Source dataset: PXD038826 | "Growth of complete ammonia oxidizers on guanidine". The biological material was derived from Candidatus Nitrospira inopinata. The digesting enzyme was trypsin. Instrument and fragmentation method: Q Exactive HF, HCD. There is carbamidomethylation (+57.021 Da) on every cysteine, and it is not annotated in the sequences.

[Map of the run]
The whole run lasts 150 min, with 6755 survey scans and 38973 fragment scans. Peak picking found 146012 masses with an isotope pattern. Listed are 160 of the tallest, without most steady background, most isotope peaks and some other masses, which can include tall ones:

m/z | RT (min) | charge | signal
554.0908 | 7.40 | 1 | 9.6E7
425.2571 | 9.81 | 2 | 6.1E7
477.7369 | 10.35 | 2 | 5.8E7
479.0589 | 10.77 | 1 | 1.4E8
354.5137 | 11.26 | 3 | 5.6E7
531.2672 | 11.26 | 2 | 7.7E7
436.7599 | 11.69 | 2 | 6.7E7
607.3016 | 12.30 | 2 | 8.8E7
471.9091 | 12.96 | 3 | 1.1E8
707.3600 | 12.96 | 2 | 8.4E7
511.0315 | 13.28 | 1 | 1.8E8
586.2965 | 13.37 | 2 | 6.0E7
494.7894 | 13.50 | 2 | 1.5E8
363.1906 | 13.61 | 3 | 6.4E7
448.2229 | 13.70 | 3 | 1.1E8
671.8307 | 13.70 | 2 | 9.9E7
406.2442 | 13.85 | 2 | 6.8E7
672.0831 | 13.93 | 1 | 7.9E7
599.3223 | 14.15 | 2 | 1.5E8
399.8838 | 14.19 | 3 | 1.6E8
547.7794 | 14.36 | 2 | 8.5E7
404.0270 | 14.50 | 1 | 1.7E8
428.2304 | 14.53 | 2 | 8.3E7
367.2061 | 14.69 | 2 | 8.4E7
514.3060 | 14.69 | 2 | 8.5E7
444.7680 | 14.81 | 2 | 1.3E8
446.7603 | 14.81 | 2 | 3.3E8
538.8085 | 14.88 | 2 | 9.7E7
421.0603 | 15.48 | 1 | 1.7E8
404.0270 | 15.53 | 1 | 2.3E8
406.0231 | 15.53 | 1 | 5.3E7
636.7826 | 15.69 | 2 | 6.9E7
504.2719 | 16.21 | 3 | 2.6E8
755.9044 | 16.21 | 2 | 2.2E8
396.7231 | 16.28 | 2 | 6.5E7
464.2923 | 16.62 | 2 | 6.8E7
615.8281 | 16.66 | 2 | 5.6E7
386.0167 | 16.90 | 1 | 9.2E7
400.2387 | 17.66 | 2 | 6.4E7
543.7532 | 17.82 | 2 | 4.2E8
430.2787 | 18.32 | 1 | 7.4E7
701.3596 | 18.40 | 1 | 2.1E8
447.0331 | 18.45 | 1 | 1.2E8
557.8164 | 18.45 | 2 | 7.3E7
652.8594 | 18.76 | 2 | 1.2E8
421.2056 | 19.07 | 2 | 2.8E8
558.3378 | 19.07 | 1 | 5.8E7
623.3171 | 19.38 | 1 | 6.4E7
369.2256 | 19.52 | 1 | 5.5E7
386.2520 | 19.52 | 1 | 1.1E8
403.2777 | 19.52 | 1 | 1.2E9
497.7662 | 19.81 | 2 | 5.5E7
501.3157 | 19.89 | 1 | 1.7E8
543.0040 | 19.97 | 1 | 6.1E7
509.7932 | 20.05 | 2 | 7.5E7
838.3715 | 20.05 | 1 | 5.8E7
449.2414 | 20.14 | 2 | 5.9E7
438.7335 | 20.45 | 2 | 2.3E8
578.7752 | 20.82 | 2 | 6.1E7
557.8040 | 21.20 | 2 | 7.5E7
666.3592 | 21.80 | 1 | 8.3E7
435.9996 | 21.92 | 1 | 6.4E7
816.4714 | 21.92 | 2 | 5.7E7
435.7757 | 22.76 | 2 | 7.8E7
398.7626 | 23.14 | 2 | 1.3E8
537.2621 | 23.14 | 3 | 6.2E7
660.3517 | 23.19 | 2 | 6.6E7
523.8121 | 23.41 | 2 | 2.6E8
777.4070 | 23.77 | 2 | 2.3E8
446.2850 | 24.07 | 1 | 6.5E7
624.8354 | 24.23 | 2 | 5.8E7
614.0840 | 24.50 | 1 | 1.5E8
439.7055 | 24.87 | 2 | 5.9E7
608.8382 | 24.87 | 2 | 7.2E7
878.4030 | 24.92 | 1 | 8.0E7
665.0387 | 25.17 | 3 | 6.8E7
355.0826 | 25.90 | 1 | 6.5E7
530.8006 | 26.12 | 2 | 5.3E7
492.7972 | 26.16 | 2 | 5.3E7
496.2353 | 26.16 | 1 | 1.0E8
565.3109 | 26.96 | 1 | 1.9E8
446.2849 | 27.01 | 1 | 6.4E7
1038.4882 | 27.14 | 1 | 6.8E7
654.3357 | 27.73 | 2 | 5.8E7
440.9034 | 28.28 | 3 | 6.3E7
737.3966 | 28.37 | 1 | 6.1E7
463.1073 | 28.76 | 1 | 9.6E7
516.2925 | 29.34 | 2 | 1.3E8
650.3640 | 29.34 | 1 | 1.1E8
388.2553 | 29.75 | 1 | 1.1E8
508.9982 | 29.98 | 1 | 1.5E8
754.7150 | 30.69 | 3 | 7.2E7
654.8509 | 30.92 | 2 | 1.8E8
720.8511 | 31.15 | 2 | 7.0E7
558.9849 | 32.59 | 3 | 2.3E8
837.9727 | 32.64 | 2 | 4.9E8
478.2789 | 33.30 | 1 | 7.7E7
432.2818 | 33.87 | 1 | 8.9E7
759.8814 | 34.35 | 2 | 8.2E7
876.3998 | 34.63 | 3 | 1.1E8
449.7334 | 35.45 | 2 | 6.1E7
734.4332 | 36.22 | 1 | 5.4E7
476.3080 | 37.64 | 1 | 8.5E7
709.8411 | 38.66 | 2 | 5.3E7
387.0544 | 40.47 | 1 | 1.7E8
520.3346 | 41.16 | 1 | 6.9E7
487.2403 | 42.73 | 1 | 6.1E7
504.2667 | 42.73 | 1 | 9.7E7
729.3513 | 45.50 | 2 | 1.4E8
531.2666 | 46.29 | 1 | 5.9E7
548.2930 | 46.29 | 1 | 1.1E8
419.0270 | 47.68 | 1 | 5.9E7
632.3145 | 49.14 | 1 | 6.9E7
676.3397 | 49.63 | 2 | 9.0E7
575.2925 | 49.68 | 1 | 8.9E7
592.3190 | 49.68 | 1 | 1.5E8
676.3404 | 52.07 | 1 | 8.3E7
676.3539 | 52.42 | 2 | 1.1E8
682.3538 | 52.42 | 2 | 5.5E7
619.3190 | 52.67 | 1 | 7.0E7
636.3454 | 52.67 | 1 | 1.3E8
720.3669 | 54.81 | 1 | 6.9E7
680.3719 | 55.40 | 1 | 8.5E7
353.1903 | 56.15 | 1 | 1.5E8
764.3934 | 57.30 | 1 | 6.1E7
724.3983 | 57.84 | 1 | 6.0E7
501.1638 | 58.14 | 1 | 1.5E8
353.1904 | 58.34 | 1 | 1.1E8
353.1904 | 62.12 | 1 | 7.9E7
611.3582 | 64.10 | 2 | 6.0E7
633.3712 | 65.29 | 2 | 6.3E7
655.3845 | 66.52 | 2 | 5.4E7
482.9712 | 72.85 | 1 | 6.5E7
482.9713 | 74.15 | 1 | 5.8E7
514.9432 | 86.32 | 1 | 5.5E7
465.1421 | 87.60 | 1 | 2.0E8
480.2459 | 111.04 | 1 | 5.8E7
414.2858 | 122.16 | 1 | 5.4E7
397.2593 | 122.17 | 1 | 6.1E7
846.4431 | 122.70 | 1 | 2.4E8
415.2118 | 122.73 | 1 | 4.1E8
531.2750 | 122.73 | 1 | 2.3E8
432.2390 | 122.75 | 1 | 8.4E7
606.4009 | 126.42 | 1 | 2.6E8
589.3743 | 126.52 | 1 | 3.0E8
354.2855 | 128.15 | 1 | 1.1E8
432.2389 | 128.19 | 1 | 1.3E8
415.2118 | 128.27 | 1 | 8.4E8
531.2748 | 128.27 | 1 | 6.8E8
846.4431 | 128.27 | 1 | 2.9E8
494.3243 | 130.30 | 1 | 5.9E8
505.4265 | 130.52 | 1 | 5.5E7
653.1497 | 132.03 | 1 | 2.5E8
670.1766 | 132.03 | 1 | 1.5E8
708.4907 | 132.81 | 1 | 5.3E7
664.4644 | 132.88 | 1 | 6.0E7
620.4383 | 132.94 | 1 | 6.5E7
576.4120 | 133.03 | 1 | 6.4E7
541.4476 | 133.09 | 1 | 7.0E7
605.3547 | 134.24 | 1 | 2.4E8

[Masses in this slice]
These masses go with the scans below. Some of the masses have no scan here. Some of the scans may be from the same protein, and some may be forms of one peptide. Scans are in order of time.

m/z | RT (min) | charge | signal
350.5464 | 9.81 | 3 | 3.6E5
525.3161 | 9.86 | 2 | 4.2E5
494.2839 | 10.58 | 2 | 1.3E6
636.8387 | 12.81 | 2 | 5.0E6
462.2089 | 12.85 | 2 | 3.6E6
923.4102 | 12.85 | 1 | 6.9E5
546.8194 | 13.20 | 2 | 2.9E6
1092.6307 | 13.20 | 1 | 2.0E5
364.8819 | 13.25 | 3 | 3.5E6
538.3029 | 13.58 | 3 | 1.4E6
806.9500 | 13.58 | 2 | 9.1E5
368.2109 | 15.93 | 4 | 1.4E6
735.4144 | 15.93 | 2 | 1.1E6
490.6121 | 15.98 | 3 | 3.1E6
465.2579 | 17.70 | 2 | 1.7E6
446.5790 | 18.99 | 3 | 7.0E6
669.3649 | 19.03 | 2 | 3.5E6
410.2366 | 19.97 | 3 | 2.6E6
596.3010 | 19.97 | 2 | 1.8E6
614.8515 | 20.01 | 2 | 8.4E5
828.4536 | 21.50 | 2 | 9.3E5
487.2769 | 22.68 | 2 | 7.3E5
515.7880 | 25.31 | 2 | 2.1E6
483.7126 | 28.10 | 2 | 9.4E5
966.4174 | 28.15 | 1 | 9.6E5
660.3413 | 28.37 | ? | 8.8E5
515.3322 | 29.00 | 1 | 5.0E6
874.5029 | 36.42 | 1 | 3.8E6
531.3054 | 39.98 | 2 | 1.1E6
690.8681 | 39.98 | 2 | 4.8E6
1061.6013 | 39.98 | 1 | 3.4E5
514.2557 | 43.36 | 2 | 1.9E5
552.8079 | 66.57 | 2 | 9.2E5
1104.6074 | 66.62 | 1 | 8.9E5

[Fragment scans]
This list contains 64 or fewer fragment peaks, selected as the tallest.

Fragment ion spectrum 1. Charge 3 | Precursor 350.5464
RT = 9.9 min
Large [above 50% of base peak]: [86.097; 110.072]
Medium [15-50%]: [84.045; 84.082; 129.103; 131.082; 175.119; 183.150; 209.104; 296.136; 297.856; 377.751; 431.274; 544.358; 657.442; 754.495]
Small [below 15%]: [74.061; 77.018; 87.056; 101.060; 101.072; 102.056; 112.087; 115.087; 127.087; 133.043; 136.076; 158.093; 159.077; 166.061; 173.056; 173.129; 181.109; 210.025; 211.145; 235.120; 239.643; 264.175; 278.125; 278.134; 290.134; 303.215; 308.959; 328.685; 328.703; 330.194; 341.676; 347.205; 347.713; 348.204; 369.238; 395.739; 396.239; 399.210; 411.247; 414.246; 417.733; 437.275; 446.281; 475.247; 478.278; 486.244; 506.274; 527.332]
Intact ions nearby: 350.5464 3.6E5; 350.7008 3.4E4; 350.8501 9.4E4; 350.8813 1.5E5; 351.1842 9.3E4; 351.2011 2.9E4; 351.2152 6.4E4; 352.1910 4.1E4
Ion assignments: 175.119 (y1), 303.215 (y2), 431.274 (y3), 544.358 (y4), 657.442 (y5), 754.495 (y6), 377.751 (y6²⁺), 446.281 (y7²⁺), 297.856 (y7³⁺), 159.077 (b2), 296.136 (b3), 506.274 (b5), 158.093 (y1-NH3), 414.246 (y3-NH3), 527.332 (y4-NH3), 369.238 (y6-NH3²⁺), 278.125 (b3-H2O), 131.082 (a2), 478.278 (a5), 181.109 (AH-CO internal), 183.150 (PL-CO internal), 209.104 (AH internal), 211.145 (PL internal), 235.120 (HP internal), 348.204 (HPL internal), 84.045 (imm. Q-NH3), 84.082 (imm. K-NH3), 86.097 (imm. L/I), 101.072 (imm. Q), 110.072 (imm. H), 112.087 (imm. R-NH3)
Likeliest peptide: SAHPLLQKR (99%)

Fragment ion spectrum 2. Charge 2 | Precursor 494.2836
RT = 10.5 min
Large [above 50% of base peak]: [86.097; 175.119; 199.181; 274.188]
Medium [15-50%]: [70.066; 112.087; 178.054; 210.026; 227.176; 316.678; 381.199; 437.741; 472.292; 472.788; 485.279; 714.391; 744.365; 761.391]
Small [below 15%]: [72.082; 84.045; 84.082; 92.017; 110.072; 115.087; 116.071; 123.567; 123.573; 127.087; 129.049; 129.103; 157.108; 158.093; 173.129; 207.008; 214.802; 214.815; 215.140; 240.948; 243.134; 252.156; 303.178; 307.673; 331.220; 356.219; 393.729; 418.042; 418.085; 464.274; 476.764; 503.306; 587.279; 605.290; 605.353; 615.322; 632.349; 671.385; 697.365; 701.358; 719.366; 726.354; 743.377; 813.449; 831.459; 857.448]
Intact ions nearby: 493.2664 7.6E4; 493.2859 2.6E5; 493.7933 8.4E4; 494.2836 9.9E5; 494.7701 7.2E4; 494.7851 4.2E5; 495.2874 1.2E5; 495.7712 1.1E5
Ion assignments: 175.119 (y1), 331.220 (y2), 503.306 (y4), 252.156 (y4²⁺), 632.349 (y5), 316.678 (y5²⁺), 761.391 (y6), 381.199 (y6²⁺), 437.741 (y7²⁺), 227.176 (b2), 356.219 (b3), 813.449 (b7), 157.108 (y1-H2O), 158.093 (y1-NH3), 615.322 (y5-NH3), 307.673 (y5-H2O²⁺), 743.377 (y6-H2O), 744.365 (y6-NH3), 857.448 (y7-NH3), 199.181 (a2), 485.279 (parent-H2O²⁺), 215.140 (IE-CO internal), 243.134 (IE internal), 84.045 (imm. E-H2O), 86.097 (imm. L/I), 112.087 (imm. R-NH3)
Likeliest peptide: LIEETARR (90%)

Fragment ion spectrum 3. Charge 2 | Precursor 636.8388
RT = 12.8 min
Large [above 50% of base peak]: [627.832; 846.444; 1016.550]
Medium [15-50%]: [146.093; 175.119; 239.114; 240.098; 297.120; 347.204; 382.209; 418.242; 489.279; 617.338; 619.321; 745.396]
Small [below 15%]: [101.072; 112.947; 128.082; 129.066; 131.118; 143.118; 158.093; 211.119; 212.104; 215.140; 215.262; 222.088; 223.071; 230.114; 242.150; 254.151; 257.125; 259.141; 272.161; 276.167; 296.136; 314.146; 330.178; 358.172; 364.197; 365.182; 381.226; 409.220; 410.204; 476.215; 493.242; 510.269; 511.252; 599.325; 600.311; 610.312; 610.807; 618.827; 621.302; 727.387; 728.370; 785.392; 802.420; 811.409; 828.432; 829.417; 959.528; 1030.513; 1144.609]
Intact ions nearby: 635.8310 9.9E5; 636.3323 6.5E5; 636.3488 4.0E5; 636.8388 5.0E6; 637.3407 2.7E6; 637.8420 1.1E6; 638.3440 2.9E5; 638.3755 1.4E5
Ion assignments: 175.119 (y1), 276.167 (y2), 347.204 (y3), 418.242 (y4), 489.279 (y5), 617.338 (y6), 745.396 (y7), 846.444 (y8), 959.528 (y9), 1016.550 (y10), 1144.609 (y11), 257.125 (b2), 314.146 (b3), 158.093 (y1-NH3), 259.141 (y2-NH3), 330.178 (y3-NH3), 599.325 (y6-H2O), 600.311 (y6-NH3), 727.387 (y7-H2O), 728.370 (y7-NH3), 364.197 (y7-H2O²⁺), 828.432 (y8-H2O), 829.417 (y8-NH3), 239.114 (b2-H2O), 240.098 (b2-NH3), 296.136 (b3-H2O), 297.120 (b3-NH3), 409.220 (b4-H2O), 410.204 (b4-NH3), 510.269 (b5-H2O), 511.252 (b5-NH3), 101.072 (a1), 627.832 (parent-H2O²⁺), 212.104 (TQ-H2O internal), 215.140 (LT internal), 230.114 (TQ internal), 254.151 (GLT-H2O internal), 272.161 (GLT internal), 358.172 (TQQ internal)
Likeliest peptide: QQGLTQQAAATR (99%)

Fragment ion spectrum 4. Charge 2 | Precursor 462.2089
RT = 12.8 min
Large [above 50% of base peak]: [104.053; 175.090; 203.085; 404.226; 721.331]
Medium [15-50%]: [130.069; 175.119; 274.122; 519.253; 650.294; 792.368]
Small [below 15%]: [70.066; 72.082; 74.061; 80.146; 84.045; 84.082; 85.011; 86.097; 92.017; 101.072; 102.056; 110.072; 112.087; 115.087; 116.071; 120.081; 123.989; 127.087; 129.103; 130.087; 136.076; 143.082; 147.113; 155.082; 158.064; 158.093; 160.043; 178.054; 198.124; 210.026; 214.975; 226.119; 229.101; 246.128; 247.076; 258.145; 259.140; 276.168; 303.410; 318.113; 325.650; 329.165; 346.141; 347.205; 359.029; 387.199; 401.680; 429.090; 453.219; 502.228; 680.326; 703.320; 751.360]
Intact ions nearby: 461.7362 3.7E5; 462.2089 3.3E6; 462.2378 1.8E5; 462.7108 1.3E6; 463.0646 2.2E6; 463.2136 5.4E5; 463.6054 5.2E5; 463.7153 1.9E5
Ion assignments: 175.119 (y1), 276.168 (y2), 347.205 (y3), 404.226 (y4), 519.253 (y5), 650.294 (y6), 325.650 (y6²⁺), 721.331 (y7), 792.368 (y8), 203.085 (b2), 274.122 (b3), 158.093 (y1-NH3), 259.140 (y2-NH3), 387.199 (y4-NH3), 502.228 (y5-NH3), 703.320 (y7-H2O), 175.090 (a2), 246.128 (a3), 115.087 (AA-CO internal), 143.082 (AA internal), 247.076 (MD internal), 318.113 (AMD internal), 74.061 (imm. T), 104.053 (imm. M), 112.087 (imm. R-NH3)
Likeliest peptide: MAAMDGATR (99%)

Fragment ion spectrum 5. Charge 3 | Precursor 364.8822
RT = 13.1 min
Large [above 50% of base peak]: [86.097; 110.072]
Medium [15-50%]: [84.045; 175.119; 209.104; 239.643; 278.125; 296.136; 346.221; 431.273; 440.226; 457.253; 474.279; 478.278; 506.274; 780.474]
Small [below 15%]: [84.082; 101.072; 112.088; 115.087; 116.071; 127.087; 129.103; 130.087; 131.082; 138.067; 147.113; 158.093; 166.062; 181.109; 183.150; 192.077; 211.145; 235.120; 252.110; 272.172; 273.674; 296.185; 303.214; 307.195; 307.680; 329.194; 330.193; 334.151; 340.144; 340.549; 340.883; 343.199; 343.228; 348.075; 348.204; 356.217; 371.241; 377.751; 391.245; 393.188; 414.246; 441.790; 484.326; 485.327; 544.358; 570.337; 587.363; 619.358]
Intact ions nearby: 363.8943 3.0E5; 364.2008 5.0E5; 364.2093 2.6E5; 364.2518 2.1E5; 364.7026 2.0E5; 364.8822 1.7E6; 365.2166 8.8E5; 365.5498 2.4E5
Compared with scan 1, this peptide measures about 43.01 Da heavier. Recurring here: scan 1's b3, b5 and y1. Moved by the same mass: that scan's y2 to 346.221, y3 to 474.279, y4 to 587.363.
Ion assignments: 175.119 (y1), 346.221 (y2), 474.279 (y3), 587.363 (y4), 296.136 (b3), 393.188 (b4), 506.274 (b5), 619.358 (b6), 158.093 (y1-NH3), 329.194 (y2-NH3), 457.253 (y3-NH3), 570.337 (y4-NH3), 780.474 (y6-NH3), 278.125 (b3-H2O), 131.082 (a2), 478.278 (a5), 181.109 (AH-CO internal), 183.150 (PL-CO internal), 209.104 (AH internal), 211.145 (PL internal), 235.120 (HP internal), 348.204 (HPL internal), 84.045 (imm. Q-NH3), 86.097 (imm. L/I), 101.072 (imm. Q), 110.072 (imm. H), 112.088 (imm. R-NH3)
Likeliest peptide: SAHPLLQK[Carbamyl]R (90%)

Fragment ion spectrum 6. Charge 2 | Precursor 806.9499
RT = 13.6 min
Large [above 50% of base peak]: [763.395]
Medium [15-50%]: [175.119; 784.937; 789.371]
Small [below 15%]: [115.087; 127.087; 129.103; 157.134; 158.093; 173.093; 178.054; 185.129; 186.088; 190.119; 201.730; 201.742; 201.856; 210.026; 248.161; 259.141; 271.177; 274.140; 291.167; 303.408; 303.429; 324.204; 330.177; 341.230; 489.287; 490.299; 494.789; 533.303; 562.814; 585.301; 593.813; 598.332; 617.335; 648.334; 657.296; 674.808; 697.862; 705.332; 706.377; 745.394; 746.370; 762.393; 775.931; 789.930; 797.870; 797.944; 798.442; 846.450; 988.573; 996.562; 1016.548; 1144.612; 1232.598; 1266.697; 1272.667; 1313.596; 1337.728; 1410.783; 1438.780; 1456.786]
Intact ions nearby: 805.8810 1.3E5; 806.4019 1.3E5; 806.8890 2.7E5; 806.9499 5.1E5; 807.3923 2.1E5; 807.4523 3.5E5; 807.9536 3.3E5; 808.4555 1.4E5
Relative to scan 3, this peptide measures about 340.22 Da heavier. Recurring here: scan 3's y1, y6, y7, y8, y10 and y11.
Ion assignments: 175.119 (y1), 617.335 (y6), 745.394 (y7), 846.450 (y8), 1016.548 (y10), 1144.612 (y11), 1272.667 (y12), 185.129 (b2), 341.230 (b3), 996.562 (b9), 562.814 (b10²⁺), 598.332 (b11²⁺), 1266.697 (b12), 1337.728 (b13), 1438.780 (b14), 158.093 (y1-NH3), 259.141 (y2-NH3), 330.177 (y3-NH3), 706.377 (y13-NH3²⁺), 324.204 (b3-NH3), 157.134 (a2), 1410.783 (a14), 797.944 (parent-H2O²⁺), 798.442 (parent-NH3²⁺)
Likeliest peptide: AIRQQGLTQQAAATR (99%)

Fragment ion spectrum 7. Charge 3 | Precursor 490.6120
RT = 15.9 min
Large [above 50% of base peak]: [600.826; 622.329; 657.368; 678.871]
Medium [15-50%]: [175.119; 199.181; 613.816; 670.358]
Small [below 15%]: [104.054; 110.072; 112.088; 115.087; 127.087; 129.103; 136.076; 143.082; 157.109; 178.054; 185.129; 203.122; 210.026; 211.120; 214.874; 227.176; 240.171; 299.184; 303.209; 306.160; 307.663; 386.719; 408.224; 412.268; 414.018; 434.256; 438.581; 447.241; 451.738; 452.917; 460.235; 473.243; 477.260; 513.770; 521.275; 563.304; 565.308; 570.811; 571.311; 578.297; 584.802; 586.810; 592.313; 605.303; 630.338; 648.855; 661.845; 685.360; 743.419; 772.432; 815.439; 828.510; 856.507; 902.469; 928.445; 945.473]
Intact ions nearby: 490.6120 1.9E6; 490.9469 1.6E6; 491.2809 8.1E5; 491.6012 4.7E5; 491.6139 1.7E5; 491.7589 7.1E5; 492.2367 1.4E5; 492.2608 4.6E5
Ion assignments: 175.119 (y1), 306.160 (y2), 477.260 (y3), 307.663 (y4²⁺), 685.360 (y5), 945.473 (y7), 473.243 (y7²⁺), 586.810 (y9²⁺), 622.329 (y10²⁺), 678.871 (y11²⁺), 452.917 (y11³⁺), 227.176 (b2), 856.507 (b8), 157.109 (y1-H2O), 460.235 (y3-NH3), 928.445 (y7-NH3), 578.297 (y9-NH3²⁺), 613.816 (y10-NH3²⁺), 670.358 (y11-NH3²⁺), 199.181 (a2), 828.510 (a8), 115.087 (AA-CO internal), 143.082 (AA internal), 185.129 (LA internal), 299.184 (AAR internal), 412.268 (LAAR internal), 104.054 (imm. M), 110.072 (imm. H), 112.088 (imm. R-NH3), 136.076 (imm. Y)
Likeliest peptide: ILAARPYAHK[Carbamyl]MR (90%)

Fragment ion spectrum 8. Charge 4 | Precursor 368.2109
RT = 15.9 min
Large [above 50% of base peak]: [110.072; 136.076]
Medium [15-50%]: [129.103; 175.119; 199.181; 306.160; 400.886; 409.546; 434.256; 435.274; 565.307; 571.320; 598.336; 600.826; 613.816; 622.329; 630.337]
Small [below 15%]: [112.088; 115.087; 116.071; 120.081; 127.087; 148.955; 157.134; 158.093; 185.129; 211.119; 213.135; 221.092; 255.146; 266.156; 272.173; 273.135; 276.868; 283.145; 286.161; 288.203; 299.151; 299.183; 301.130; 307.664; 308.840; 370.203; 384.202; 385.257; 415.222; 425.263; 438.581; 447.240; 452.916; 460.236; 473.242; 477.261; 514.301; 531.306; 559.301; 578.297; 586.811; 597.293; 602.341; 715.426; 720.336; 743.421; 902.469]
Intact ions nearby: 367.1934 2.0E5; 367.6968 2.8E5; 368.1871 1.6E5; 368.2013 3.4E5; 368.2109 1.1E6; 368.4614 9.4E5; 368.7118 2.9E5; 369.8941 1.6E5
Same neutral mass as scan 7, at another charge and at about the same time. The peaks in common include scan 7's y1, y2, y3, y4²⁺, y7²⁺, y9²⁺, y10²⁺ and y11³⁺.
Ion assignments: 175.119 (y1), 306.160 (y2), 477.261 (y3), 307.664 (y4²⁺), 473.242 (y7²⁺), 586.811 (y9²⁺), 622.329 (y10²⁺), 415.222 (y10³⁺), 452.916 (y11³⁺), 158.093 (y1-NH3), 460.236 (y3-NH3), 597.293 (y4-NH3), 299.151 (y4-NH3²⁺), 578.297 (y9-NH3²⁺), 613.816 (y10-NH3²⁺), 199.181 (a2), 157.134 (LA-CO internal), 185.129 (LA internal), 299.183 (AAR internal), 110.072 (imm. H), 112.088 (imm. R-NH3), 136.076 (imm. Y)
Likeliest peptide: ILAARPYAHK[Carbamyl]MR (50%) or [Carbamyl]-ILAARPYAHKMR (30%)

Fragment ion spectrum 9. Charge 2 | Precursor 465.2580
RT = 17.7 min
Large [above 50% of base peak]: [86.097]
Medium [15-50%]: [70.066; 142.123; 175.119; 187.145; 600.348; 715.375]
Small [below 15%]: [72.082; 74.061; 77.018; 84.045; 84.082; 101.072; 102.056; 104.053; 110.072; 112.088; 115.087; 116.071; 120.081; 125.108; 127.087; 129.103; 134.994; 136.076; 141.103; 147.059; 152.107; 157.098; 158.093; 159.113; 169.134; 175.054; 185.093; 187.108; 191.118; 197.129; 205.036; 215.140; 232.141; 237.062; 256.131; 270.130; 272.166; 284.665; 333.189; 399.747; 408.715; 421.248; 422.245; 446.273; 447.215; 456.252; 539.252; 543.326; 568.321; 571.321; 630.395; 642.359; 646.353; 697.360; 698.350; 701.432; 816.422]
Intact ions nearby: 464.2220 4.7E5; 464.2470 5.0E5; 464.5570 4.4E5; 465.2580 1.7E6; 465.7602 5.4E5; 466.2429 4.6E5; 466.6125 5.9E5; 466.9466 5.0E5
Ion assignments: 175.119 (y1), 232.141 (y2), 333.189 (y3), 446.273 (y4), 543.326 (y5), 272.166 (y5²⁺), 600.348 (y6), 715.375 (y7), 816.422 (y8), 408.715 (y8²⁺), 215.140 (b2), 158.093 (y1-NH3), 697.360 (y7-H2O), 698.350 (y7-NH3), 197.129 (b2-H2O), 187.145 (a2), 456.252 (parent-H2O²⁺), 70.066 (imm. P), 74.061 (imm. T), 86.097 (imm. L/I), 112.088 (imm. R-NH3)
Likeliest peptide: LTN[Deamidated]GPLTGR (99%)

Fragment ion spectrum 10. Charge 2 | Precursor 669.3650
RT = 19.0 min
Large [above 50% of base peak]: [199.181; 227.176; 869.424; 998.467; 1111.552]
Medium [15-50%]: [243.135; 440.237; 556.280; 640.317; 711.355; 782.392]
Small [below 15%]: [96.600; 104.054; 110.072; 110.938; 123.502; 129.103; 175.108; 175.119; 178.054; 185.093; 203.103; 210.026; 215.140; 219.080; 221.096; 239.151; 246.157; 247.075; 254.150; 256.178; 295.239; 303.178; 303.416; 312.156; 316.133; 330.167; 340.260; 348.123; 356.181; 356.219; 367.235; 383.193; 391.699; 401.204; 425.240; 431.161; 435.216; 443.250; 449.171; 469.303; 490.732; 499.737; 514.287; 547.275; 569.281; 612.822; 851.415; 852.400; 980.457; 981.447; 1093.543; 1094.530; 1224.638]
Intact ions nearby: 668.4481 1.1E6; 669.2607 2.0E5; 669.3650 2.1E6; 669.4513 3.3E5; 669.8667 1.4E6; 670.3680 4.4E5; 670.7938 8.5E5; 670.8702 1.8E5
Ion assignments: 175.119 (y1), 246.157 (y2), 303.178 (y3), 440.237 (y4), 569.281 (y5), 640.317 (y6), 711.355 (y7), 356.181 (y7²⁺), 782.392 (y8), 391.699 (y8²⁺), 869.424 (y9), 435.216 (y9²⁺), 998.467 (y10), 499.737 (y10²⁺), 1111.552 (y11), 556.280 (y11²⁺), 1224.638 (y12), 612.822 (y12²⁺), 227.176 (b2), 340.260 (b3), 469.303 (b4), 851.415 (y9-H2O), 852.400 (y9-NH3), 980.457 (y10-H2O), 981.447 (y10-NH3), 490.732 (y10-H2O²⁺), 1093.543 (y11-H2O), 1094.530 (y11-NH3), 547.275 (y11-H2O²⁺), 199.181 (a2), 215.140 (LE-CO internal), 243.135 (LE internal), 312.156 (LES-H2O internal), 330.167 (LES internal), 356.219 (LLE internal), 401.204 (LESA internal), 443.250 (LLES internal), 110.072 (imm. H)
Likeliest peptide: ILLESAAAEHGAR (99%)

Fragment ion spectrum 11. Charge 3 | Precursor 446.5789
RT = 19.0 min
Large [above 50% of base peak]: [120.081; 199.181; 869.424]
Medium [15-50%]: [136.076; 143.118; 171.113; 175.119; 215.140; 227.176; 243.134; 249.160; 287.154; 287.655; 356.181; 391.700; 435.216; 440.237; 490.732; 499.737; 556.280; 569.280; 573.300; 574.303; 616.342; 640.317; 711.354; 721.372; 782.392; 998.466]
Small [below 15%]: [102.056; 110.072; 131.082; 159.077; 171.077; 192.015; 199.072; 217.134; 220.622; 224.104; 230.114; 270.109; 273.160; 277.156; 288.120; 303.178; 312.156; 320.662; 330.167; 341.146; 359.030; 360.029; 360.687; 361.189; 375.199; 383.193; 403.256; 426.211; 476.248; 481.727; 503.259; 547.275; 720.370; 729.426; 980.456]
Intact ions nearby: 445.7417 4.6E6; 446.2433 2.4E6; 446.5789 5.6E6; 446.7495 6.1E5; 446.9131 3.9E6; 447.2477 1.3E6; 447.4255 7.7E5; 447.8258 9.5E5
Same neutral mass as scan 10, at another charge and at about the same time. Recurring here: that scan's y7²⁺, y8, y8²⁺, y9, y9²⁺, y10, y10²⁺ and y11²⁺.
Ion assignments: 175.119 (y1), 303.178 (y3), 440.237 (y4), 220.622 (y4²⁺), 569.280 (y5), 640.317 (y6), 320.662 (y6²⁺), 711.354 (y7), 356.181 (y7²⁺), 782.392 (y8), 391.700 (y8²⁺), 869.424 (y9), 435.216 (y9²⁺), 998.466 (y10), 499.737 (y10²⁺), 556.280 (y11²⁺), 227.176 (b2), 426.211 (y9-H2O²⁺), 980.456 (y10-H2O), 490.732 (y10-H2O²⁺), 547.275 (y11-H2O²⁺), 573.300 (b12-H2O²⁺), 199.181 (a2), 131.082 (SA-CO internal), 159.077 (SA internal), 215.140 (LE-CO internal), 230.114 (SAA internal), 243.134 (LE internal), 270.109 (ESA-H2O internal), 288.120 (ESA internal), 312.156 (LES-H2O internal), 330.167 (LES internal), 102.056 (imm. E), 110.072 (imm. H)
Likeliest peptide: ILLESAAAEHGAR (99%)

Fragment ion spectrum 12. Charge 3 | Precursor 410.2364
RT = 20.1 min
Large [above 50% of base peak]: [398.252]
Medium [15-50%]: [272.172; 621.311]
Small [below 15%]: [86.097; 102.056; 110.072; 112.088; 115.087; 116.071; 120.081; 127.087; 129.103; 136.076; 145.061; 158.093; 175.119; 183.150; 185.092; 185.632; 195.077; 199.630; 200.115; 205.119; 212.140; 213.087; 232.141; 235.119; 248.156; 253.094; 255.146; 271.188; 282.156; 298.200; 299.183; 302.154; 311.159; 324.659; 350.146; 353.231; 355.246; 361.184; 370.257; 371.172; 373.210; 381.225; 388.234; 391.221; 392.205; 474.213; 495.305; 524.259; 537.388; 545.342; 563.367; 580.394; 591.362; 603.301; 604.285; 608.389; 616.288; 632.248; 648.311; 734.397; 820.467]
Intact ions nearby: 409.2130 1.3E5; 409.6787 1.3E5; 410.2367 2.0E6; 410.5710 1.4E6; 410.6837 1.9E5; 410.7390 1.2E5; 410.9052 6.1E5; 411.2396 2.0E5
Ion assignments: 175.119 (y1), 272.172 (y2), 205.119 (y3²⁺), 524.259 (y4), 621.311 (y5), 311.159 (y5²⁺), 734.397 (y6), 200.115 (b1), 299.183 (b2), 398.252 (b3), 199.630 (b3²⁺), 495.305 (b4), 248.156 (b4²⁺), 608.389 (b5), 820.467 (b7), 158.093 (y1-NH3), 255.146 (y2-NH3), 391.221 (y3-H2O), 392.205 (y3-NH3), 603.301 (y5-H2O), 604.285 (y5-NH3), 302.154 (y5-H2O²⁺), 282.156 (b2-NH3), 381.225 (b3-NH3), 591.362 (b5-NH3), 271.188 (a2), 370.257 (a3), 580.394 (a5), 185.092 (PD-CO internal), 213.087 (PD internal), 235.119 (HP internal), 253.094 (DH internal), 350.146 (PDH internal), 86.097 (imm. L/I), 110.072 (imm. H), 112.088 (imm. R-NH3)
Likeliest peptide: [Carbamyl]-RVVPLPDHPR (85%)

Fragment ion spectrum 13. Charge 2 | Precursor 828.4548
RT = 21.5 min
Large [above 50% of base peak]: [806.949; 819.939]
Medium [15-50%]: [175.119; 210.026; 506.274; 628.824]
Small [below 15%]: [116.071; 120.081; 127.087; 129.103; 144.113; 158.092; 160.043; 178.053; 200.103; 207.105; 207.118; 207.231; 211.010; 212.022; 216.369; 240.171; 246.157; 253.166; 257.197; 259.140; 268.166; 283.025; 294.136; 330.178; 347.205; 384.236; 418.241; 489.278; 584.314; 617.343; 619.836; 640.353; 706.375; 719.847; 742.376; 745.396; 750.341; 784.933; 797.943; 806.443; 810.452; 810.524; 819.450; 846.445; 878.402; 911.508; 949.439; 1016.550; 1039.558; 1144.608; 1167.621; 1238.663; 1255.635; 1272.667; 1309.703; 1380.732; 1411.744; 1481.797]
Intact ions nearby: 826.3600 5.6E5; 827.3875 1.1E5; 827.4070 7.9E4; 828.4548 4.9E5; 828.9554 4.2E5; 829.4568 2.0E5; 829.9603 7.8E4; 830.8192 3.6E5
Compared with scan 6, this peptide measures about 43.01 Da heavier. The peaks in common include scan 6's y1, y6, y7, y8, y10, y11 and y12. Moved by the same mass, divided by the ion's charge: scan 6's b3 to 384.236, b9 to 1039.558, b10²⁺ to 584.314, b11²⁺ to 619.836, b12 to 1309.703.
Ion assignments: 175.119 (y1), 347.205 (y3), 418.241 (y4), 489.278 (y5), 617.343 (y6), 745.396 (y7), 846.445 (y8), 1016.550 (y10), 1144.608 (y11), 1272.667 (y12), 384.236 (b3), 640.353 (b5), 810.452 (b7), 911.508 (b8), 1039.558 (b9), 1167.621 (b10), 584.314 (b10²⁺), 1238.663 (b11), 619.836 (b11²⁺), 1309.703 (b12), 1380.732 (b13), 158.092 (y1-NH3), 259.140 (y2-NH3), 330.178 (y3-NH3), 1255.635 (y12-NH3), 1411.744 (y13-NH3), 706.375 (y13-NH3²⁺), 819.450 (parent-H2O²⁺), 819.939 (parent-NH3²⁺), 200.103 (QA internal)
Likeliest peptide: [Carbamyl]-AIRQQGLTQQAAATR (70%)

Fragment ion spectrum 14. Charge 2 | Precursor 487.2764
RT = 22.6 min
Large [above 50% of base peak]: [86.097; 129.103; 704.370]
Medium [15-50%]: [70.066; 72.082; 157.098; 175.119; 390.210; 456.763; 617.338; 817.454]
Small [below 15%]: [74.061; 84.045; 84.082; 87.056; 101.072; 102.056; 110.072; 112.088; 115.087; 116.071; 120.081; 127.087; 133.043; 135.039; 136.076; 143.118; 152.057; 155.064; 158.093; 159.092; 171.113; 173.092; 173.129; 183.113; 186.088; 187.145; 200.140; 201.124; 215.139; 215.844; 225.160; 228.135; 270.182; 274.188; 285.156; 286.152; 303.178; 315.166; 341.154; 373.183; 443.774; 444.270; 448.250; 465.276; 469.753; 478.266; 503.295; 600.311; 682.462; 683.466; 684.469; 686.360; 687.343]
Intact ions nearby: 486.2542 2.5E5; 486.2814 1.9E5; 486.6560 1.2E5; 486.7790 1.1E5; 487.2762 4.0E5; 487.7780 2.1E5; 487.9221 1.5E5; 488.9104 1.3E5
Ion assignments: 175.119 (y1), 303.178 (y2), 390.210 (y3), 503.295 (y4), 617.338 (y5), 704.370 (y6), 817.454 (y7), 157.098 (b2), 270.182 (b3), 158.093 (y1-NH3), 286.152 (y2-NH3), 373.183 (y3-NH3), 600.311 (y5-NH3), 686.360 (y6-H2O), 687.343 (y6-NH3), 129.103 (a2), 478.266 (parent-H2O²⁺), 173.129 (LS-CO internal), 183.113 (LS-H2O internal), 200.140 (NL-CO internal), 201.124 (LS internal), 228.135 (NL internal), 315.166 (LSN internal), 72.082 (imm. V), 84.045 (imm. Q-NH3), 86.097 (imm. L/I), 87.056 (imm. N), 101.072 (imm. Q), 112.088 (imm. R-NH3)
Likeliest peptide: GVLSNLSQR (99%)

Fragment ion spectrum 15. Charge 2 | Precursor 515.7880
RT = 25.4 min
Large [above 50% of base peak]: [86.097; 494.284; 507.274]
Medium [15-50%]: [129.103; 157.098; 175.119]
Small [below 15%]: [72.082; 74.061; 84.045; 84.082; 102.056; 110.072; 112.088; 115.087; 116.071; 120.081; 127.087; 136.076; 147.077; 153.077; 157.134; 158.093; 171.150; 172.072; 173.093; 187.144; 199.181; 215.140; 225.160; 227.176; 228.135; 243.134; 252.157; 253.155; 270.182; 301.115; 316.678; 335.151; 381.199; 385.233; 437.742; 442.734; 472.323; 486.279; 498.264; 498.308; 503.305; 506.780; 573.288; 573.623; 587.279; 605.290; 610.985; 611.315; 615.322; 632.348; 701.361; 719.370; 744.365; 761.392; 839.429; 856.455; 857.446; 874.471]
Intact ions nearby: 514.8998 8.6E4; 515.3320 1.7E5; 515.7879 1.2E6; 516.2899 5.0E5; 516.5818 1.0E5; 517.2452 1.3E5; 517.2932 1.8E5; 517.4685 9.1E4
Against scan 2, the neutral mass is about 43.01 Da heavier. Recurring here: scan 2's y1, y4, y4²⁺, y5, y5²⁺, y6, y6²⁺ and y7²⁺. Moved by the same mass: that scan's b2 to 270.182, b7 to 856.455.
Ion assignments: 175.119 (y1), 503.305 (y4), 252.157 (y4²⁺), 632.348 (y5), 316.678 (y5²⁺), 761.392 (y6), 381.199 (y6²⁺), 874.471 (y7), 437.742 (y7²⁺), 157.098 (b1), 270.182 (b2), 856.455 (b7), 158.093 (y1-NH3), 385.233 (y3-NH3), 486.279 (y4-NH3), 615.322 (y5-NH3), 744.365 (y6-NH3), 857.446 (y7-NH3), 839.429 (b7-NH3), 129.103 (a1), 506.780 (parent-H2O²⁺), 507.274 (parent-NH3²⁺), 173.093 (TA internal), 215.140 (IE-CO internal), 243.134 (IE internal), 74.061 (imm. T), 84.045 (imm. E-H2O), 86.097 (imm. L/I), 102.056 (imm. E), 112.088 (imm. R-NH3)
Likeliest peptide: [Carbamyl]-LIEETARR (85%)

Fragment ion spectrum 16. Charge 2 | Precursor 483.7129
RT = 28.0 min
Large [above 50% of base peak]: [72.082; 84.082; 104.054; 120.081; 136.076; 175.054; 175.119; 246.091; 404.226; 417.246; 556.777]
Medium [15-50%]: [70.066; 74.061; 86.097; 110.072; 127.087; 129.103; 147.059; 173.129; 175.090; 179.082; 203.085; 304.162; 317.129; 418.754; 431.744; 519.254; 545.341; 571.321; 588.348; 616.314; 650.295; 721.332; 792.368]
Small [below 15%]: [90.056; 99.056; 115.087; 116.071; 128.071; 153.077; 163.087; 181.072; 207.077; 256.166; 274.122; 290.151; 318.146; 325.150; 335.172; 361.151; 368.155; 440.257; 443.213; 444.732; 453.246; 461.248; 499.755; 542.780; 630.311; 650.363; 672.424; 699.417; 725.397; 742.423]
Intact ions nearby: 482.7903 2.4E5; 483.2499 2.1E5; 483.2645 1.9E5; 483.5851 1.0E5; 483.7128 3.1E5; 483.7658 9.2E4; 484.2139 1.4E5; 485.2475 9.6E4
Against scan 4, this peptide measures about 43.01 Da heavier. Recurring here: scan 4's y1, y4, y5, y6, y7 and y8. Moved by the same mass: that scan's b2 to 246.091, b3 to 317.129.
Ion assignments: 175.119 (y1), 404.226 (y4), 519.254 (y5), 650.295 (y6), 721.332 (y7), 792.368 (y8), 175.054 (b1), 246.091 (b2), 317.129 (b3), 147.059 (a1), 274.122 (AAM internal), 74.061 (imm. T), 104.054 (imm. M)
Likeliest peptide: [Carbamyl]-MAAMDGATR (90%)

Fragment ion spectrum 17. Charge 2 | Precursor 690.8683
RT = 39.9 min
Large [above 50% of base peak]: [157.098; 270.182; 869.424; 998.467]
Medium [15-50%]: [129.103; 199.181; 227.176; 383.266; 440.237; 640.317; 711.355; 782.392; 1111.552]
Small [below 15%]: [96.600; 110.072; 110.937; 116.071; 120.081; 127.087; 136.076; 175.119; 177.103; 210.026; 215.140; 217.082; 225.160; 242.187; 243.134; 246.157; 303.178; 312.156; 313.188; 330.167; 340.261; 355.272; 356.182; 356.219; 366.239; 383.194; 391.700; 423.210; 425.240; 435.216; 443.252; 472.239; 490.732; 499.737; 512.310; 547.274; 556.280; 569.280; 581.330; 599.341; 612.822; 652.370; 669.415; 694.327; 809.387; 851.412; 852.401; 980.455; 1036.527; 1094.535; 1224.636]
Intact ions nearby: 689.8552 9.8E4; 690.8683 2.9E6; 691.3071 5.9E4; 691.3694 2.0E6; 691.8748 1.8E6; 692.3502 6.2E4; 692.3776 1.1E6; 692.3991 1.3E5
Relative to scan 10, this peptide measures about 43.01 Da heavier. Recurring here: that scan's y9, y9²⁺, y10, y10²⁺, y11, y11²⁺, y12 and y12²⁺. Shifted by that mass: that scan's b2 to 270.182, b3 to 383.266, b4 to 512.310.
Ion assignments: 175.119 (y1), 246.157 (y2), 303.178 (y3), 440.237 (y4), 569.280 (y5), 640.317 (y6), 711.355 (y7), 356.182 (y7²⁺), 782.392 (y8), 391.700 (y8²⁺), 869.424 (y9), 435.216 (y9²⁺), 998.467 (y10), 499.737 (y10²⁺), 1111.552 (y11), 556.280 (y11²⁺), 1224.636 (y12), 612.822 (y12²⁺), 157.098 (b1), 270.182 (b2), 383.266 (b3), 512.310 (b4), 599.341 (b5), 423.210 (y4-NH3), 694.327 (y7-NH3), 851.412 (y9-H2O), 852.401 (y9-NH3), 980.455 (y10-H2O), 490.732 (y10-H2O²⁺), 1094.535 (y11-NH3), 547.274 (y11-H2O²⁺), 581.330 (b5-H2O), 652.370 (b6-H2O), 129.103 (a1), 242.187 (a2), 355.272 (a3), 199.181 (LL-CO internal), 215.140 (LE-CO internal), 217.082 (ES internal), 227.176 (LL internal), 243.134 (LE internal), 312.156 (LES-H2O internal), 330.167 (LES internal), 356.219 (LLE internal), 443.252 (LLES internal), 110.072 (imm. H)
Likeliest peptide: [Carbamyl]-ILLESAAAEHGAR (90%)

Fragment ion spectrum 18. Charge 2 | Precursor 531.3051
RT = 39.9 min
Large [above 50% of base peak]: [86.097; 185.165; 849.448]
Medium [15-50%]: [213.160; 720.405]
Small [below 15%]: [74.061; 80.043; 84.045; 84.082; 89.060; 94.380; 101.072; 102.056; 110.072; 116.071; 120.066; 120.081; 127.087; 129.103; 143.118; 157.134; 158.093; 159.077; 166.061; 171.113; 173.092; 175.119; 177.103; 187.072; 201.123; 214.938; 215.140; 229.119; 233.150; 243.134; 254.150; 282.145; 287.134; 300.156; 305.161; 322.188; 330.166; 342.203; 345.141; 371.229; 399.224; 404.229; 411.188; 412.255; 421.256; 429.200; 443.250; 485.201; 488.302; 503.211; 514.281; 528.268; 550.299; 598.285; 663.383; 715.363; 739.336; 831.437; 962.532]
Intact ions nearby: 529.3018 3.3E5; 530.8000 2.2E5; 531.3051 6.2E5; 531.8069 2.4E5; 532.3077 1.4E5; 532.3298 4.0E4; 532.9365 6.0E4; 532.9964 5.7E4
Ion assignments: 175.119 (y1), 322.188 (y2), 421.256 (y3), 550.299 (y4), 663.383 (y5), 720.405 (y6), 849.448 (y7), 962.532 (y8), 213.160 (b2), 342.203 (b3), 399.224 (b4), 158.093 (y1-NH3), 305.161 (y2-NH3), 404.229 (y3-NH3), 831.437 (y7-H2O), 185.165 (a2), 371.229 (a4), 143.118 (GI-CO internal), 159.077 (EG-CO internal), 171.113 (GI internal), 187.072 (EG internal), 201.123 (EV-CO internal), 215.140 (IE-CO internal), 229.119 (EV internal), 243.134 (IE internal), 282.145 (IEG-H2O internal), 300.156 (IEG internal), 429.200 (EGIE internal), 84.045 (imm. E-H2O), 86.097 (imm. L/I), 102.056 (imm. E), 120.081 (imm. F)
Likeliest peptide: VIEGIEVFR (99%)

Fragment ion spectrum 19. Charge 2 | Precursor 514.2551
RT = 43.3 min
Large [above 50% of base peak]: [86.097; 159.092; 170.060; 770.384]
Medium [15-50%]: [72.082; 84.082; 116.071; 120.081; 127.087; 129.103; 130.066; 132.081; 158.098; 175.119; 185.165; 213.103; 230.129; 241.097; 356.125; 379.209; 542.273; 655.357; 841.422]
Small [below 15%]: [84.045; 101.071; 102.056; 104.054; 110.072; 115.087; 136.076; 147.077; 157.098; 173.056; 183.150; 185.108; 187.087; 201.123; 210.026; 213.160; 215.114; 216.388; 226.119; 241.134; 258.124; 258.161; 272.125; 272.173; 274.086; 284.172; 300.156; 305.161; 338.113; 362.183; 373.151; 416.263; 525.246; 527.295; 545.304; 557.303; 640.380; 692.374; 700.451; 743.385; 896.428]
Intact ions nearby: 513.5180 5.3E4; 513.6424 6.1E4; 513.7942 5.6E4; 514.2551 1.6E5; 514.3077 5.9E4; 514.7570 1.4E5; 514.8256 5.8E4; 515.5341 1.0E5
Ion assignments: 175.119 (y1), 379.209 (y3), 542.273 (y4), 655.357 (y5), 770.384 (y6), 841.422 (y7), 258.124 (b2), 373.151 (b3), 305.161 (y2-NH3), 362.183 (y3-NH3), 525.246 (y4-NH3), 230.129 (a2), 300.156 (ADL internal), 86.097 (imm. L/I), 120.081 (imm. F), 136.076 (imm. Y), 159.092 (imm. W)
Likeliest peptide: WADLYGFR (99%)

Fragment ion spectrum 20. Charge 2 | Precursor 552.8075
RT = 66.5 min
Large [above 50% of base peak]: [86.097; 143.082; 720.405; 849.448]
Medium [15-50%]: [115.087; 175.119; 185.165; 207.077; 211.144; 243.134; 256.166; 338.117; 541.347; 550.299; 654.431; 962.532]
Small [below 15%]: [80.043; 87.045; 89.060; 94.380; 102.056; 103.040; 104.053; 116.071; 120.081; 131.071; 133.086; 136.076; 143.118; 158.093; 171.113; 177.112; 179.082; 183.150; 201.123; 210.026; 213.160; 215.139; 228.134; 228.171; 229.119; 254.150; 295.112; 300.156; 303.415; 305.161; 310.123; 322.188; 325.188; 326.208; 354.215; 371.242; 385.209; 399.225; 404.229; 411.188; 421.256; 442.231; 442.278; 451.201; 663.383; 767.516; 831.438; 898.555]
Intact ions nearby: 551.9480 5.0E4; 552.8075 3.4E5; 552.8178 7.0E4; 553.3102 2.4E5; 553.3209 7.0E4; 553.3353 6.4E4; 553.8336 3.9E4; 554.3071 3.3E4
Compared with scan 18, the neutral mass is about 43.00 Da heavier. Recurring here: that scan's y1, y2, y3, y4, y5, y6, y7 and y8. Shifted by that mass: that scan's b2 to 256.166, b3 to 385.209, b4 to 442.231.
Ion assignments: 175.119 (y1), 322.188 (y2), 421.256 (y3), 550.299 (y4), 663.383 (y5), 720.405 (y6), 849.448 (y7), 962.532 (y8), 143.082 (b1), 256.166 (b2), 385.209 (b3), 442.231 (b4), 158.093 (y1-NH3), 305.161 (y2-NH3), 404.229 (y3-NH3), 831.438 (y7-H2O), 115.087 (a1), 228.171 (a2), 143.118 (GI-CO internal), 171.113 (GI internal), 201.123 (EV-CO internal), 215.139 (IE-CO internal), 229.119 (EV internal), 243.134 (IE internal), 300.156 (IEG internal), 399.225 (GIEV internal), 86.097 (imm. L/I), 102.056 (imm. E), 120.081 (imm. F)
Likeliest peptide: [Carbamyl]-VIEGIEVFR (90%)

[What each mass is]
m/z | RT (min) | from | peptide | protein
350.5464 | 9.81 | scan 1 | SAHPLLQKR | atpG
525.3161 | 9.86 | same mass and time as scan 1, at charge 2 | SAHPLLQKR | atpG
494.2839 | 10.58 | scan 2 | LIEETARR | hisS
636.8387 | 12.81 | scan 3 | QQGLTQQAAATR | HTH cro/C1-type domain-containing protein (A0A0S4KX63)
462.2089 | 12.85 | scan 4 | MAAMDGATR | atpG
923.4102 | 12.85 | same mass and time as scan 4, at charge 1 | MAAMDGATR | atpG
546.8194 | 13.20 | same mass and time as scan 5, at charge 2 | SAHPLLQK[Carbamyl]R | atpG
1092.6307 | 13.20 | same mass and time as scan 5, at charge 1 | SAHPLLQK[Carbamyl]R | atpG
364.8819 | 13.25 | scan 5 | SAHPLLQK[Carbamyl]R | atpG
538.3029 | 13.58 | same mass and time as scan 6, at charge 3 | AIRQQGLTQQAAATR | HTH cro/C1-type domain-containing protein (A0A0S4KX63)
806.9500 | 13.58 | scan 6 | AIRQQGLTQQAAATR | HTH cro/C1-type domain-containing protein (A0A0S4KX63)
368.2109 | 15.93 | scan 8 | ILAARPYAHK[Carbamyl]MR (uncertain) | atpG, if the peptide is right
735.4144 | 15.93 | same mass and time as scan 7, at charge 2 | ILAARPYAHK[Carbamyl]MR | atpG
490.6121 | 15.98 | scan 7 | ILAARPYAHK[Carbamyl]MR | atpG
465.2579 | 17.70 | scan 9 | LTN[Deamidated]GPLTGR | NAD-dependent epimerase/dehydratase (A0A0S4KXC2)
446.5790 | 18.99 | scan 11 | ILLESAAAEHGAR | atpG
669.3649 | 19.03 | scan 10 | ILLESAAAEHGAR | atpG
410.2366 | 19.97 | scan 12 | [Carbamyl]-RVVPLPDHPR | NAD-dependent epimerase/dehydratase (A0A0S4KXC2)
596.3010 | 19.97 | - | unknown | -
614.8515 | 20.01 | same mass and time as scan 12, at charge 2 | [Carbamyl]-RVVPLPDHPR | NAD-dependent epimerase/dehydratase (A0A0S4KXC2)
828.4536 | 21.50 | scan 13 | [Carbamyl]-AIRQQGLTQQAAATR (uncertain) | HTH cro/C1-type domain-containing protein (A0A0S4KX63), if the peptide is right
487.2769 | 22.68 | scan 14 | GVLSNLSQR | atpG
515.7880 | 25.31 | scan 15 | [Carbamyl]-LIEETARR | hisS
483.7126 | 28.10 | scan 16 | [Carbamyl]-MAAMDGATR | atpG
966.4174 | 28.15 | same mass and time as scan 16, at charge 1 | [Carbamyl]-MAAMDGATR | atpG
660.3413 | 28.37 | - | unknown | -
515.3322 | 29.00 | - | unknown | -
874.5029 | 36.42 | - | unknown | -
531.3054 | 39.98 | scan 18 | VIEGIEVFR | HTH cro/C1-type domain-containing protein (A0A0S4KX63)
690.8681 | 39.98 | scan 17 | [Carbamyl]-ILLESAAAEHGAR | atpG
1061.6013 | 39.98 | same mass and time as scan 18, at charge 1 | VIEGIEVFR | HTH cro/C1-type domain-containing protein (A0A0S4KX63)
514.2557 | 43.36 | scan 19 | WADLYGFR | hisS
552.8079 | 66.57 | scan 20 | [Carbamyl]-VIEGIEVFR | HTH cro/C1-type domain-containing protein (A0A0S4KX63)
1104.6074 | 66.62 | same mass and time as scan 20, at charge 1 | [Carbamyl]-VIEGIEVFR | HTH cro/C1-type domain-containing protein (A0A0S4KX63)

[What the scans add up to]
- Scans 1, 4, 5, 7, 10, 11, 14, 16 and 17: 5 peptides of ATP synthase gamma chain (atpG, A0A0S4KUZ1, Candidatus Nitrospira). These scans cover residues 39-59, 63-71 and 235-256 of its 292 residues. Scan 8 may belong here too.
- Scans 2, 15 and 19: 2 peptides of Histidine--tRNA ligase (hisS, A0A0S4KNE8, Candidatus Nitrospira). These scans cover residues 23-38 of its 422 residues.
- Scans 3, 6, 18 and 20: 3 peptides of HTH cro/C1-type domain-containing protein (NITINOP_3005, A0A0S4KX63, Candidatus Nitrospira). These scans cover residues 5-13 and 43-57 of its 111 residues. Scan 13 may belong here too.
- Scans 9 and 12: 2 peptides of NAD-dependent epimerase/dehydratase (NITINOP_3028, A0A0S4KXC2, Candidatus Nitrospira). These scans cover residues 78-87 and 202-210 of its 253 residues.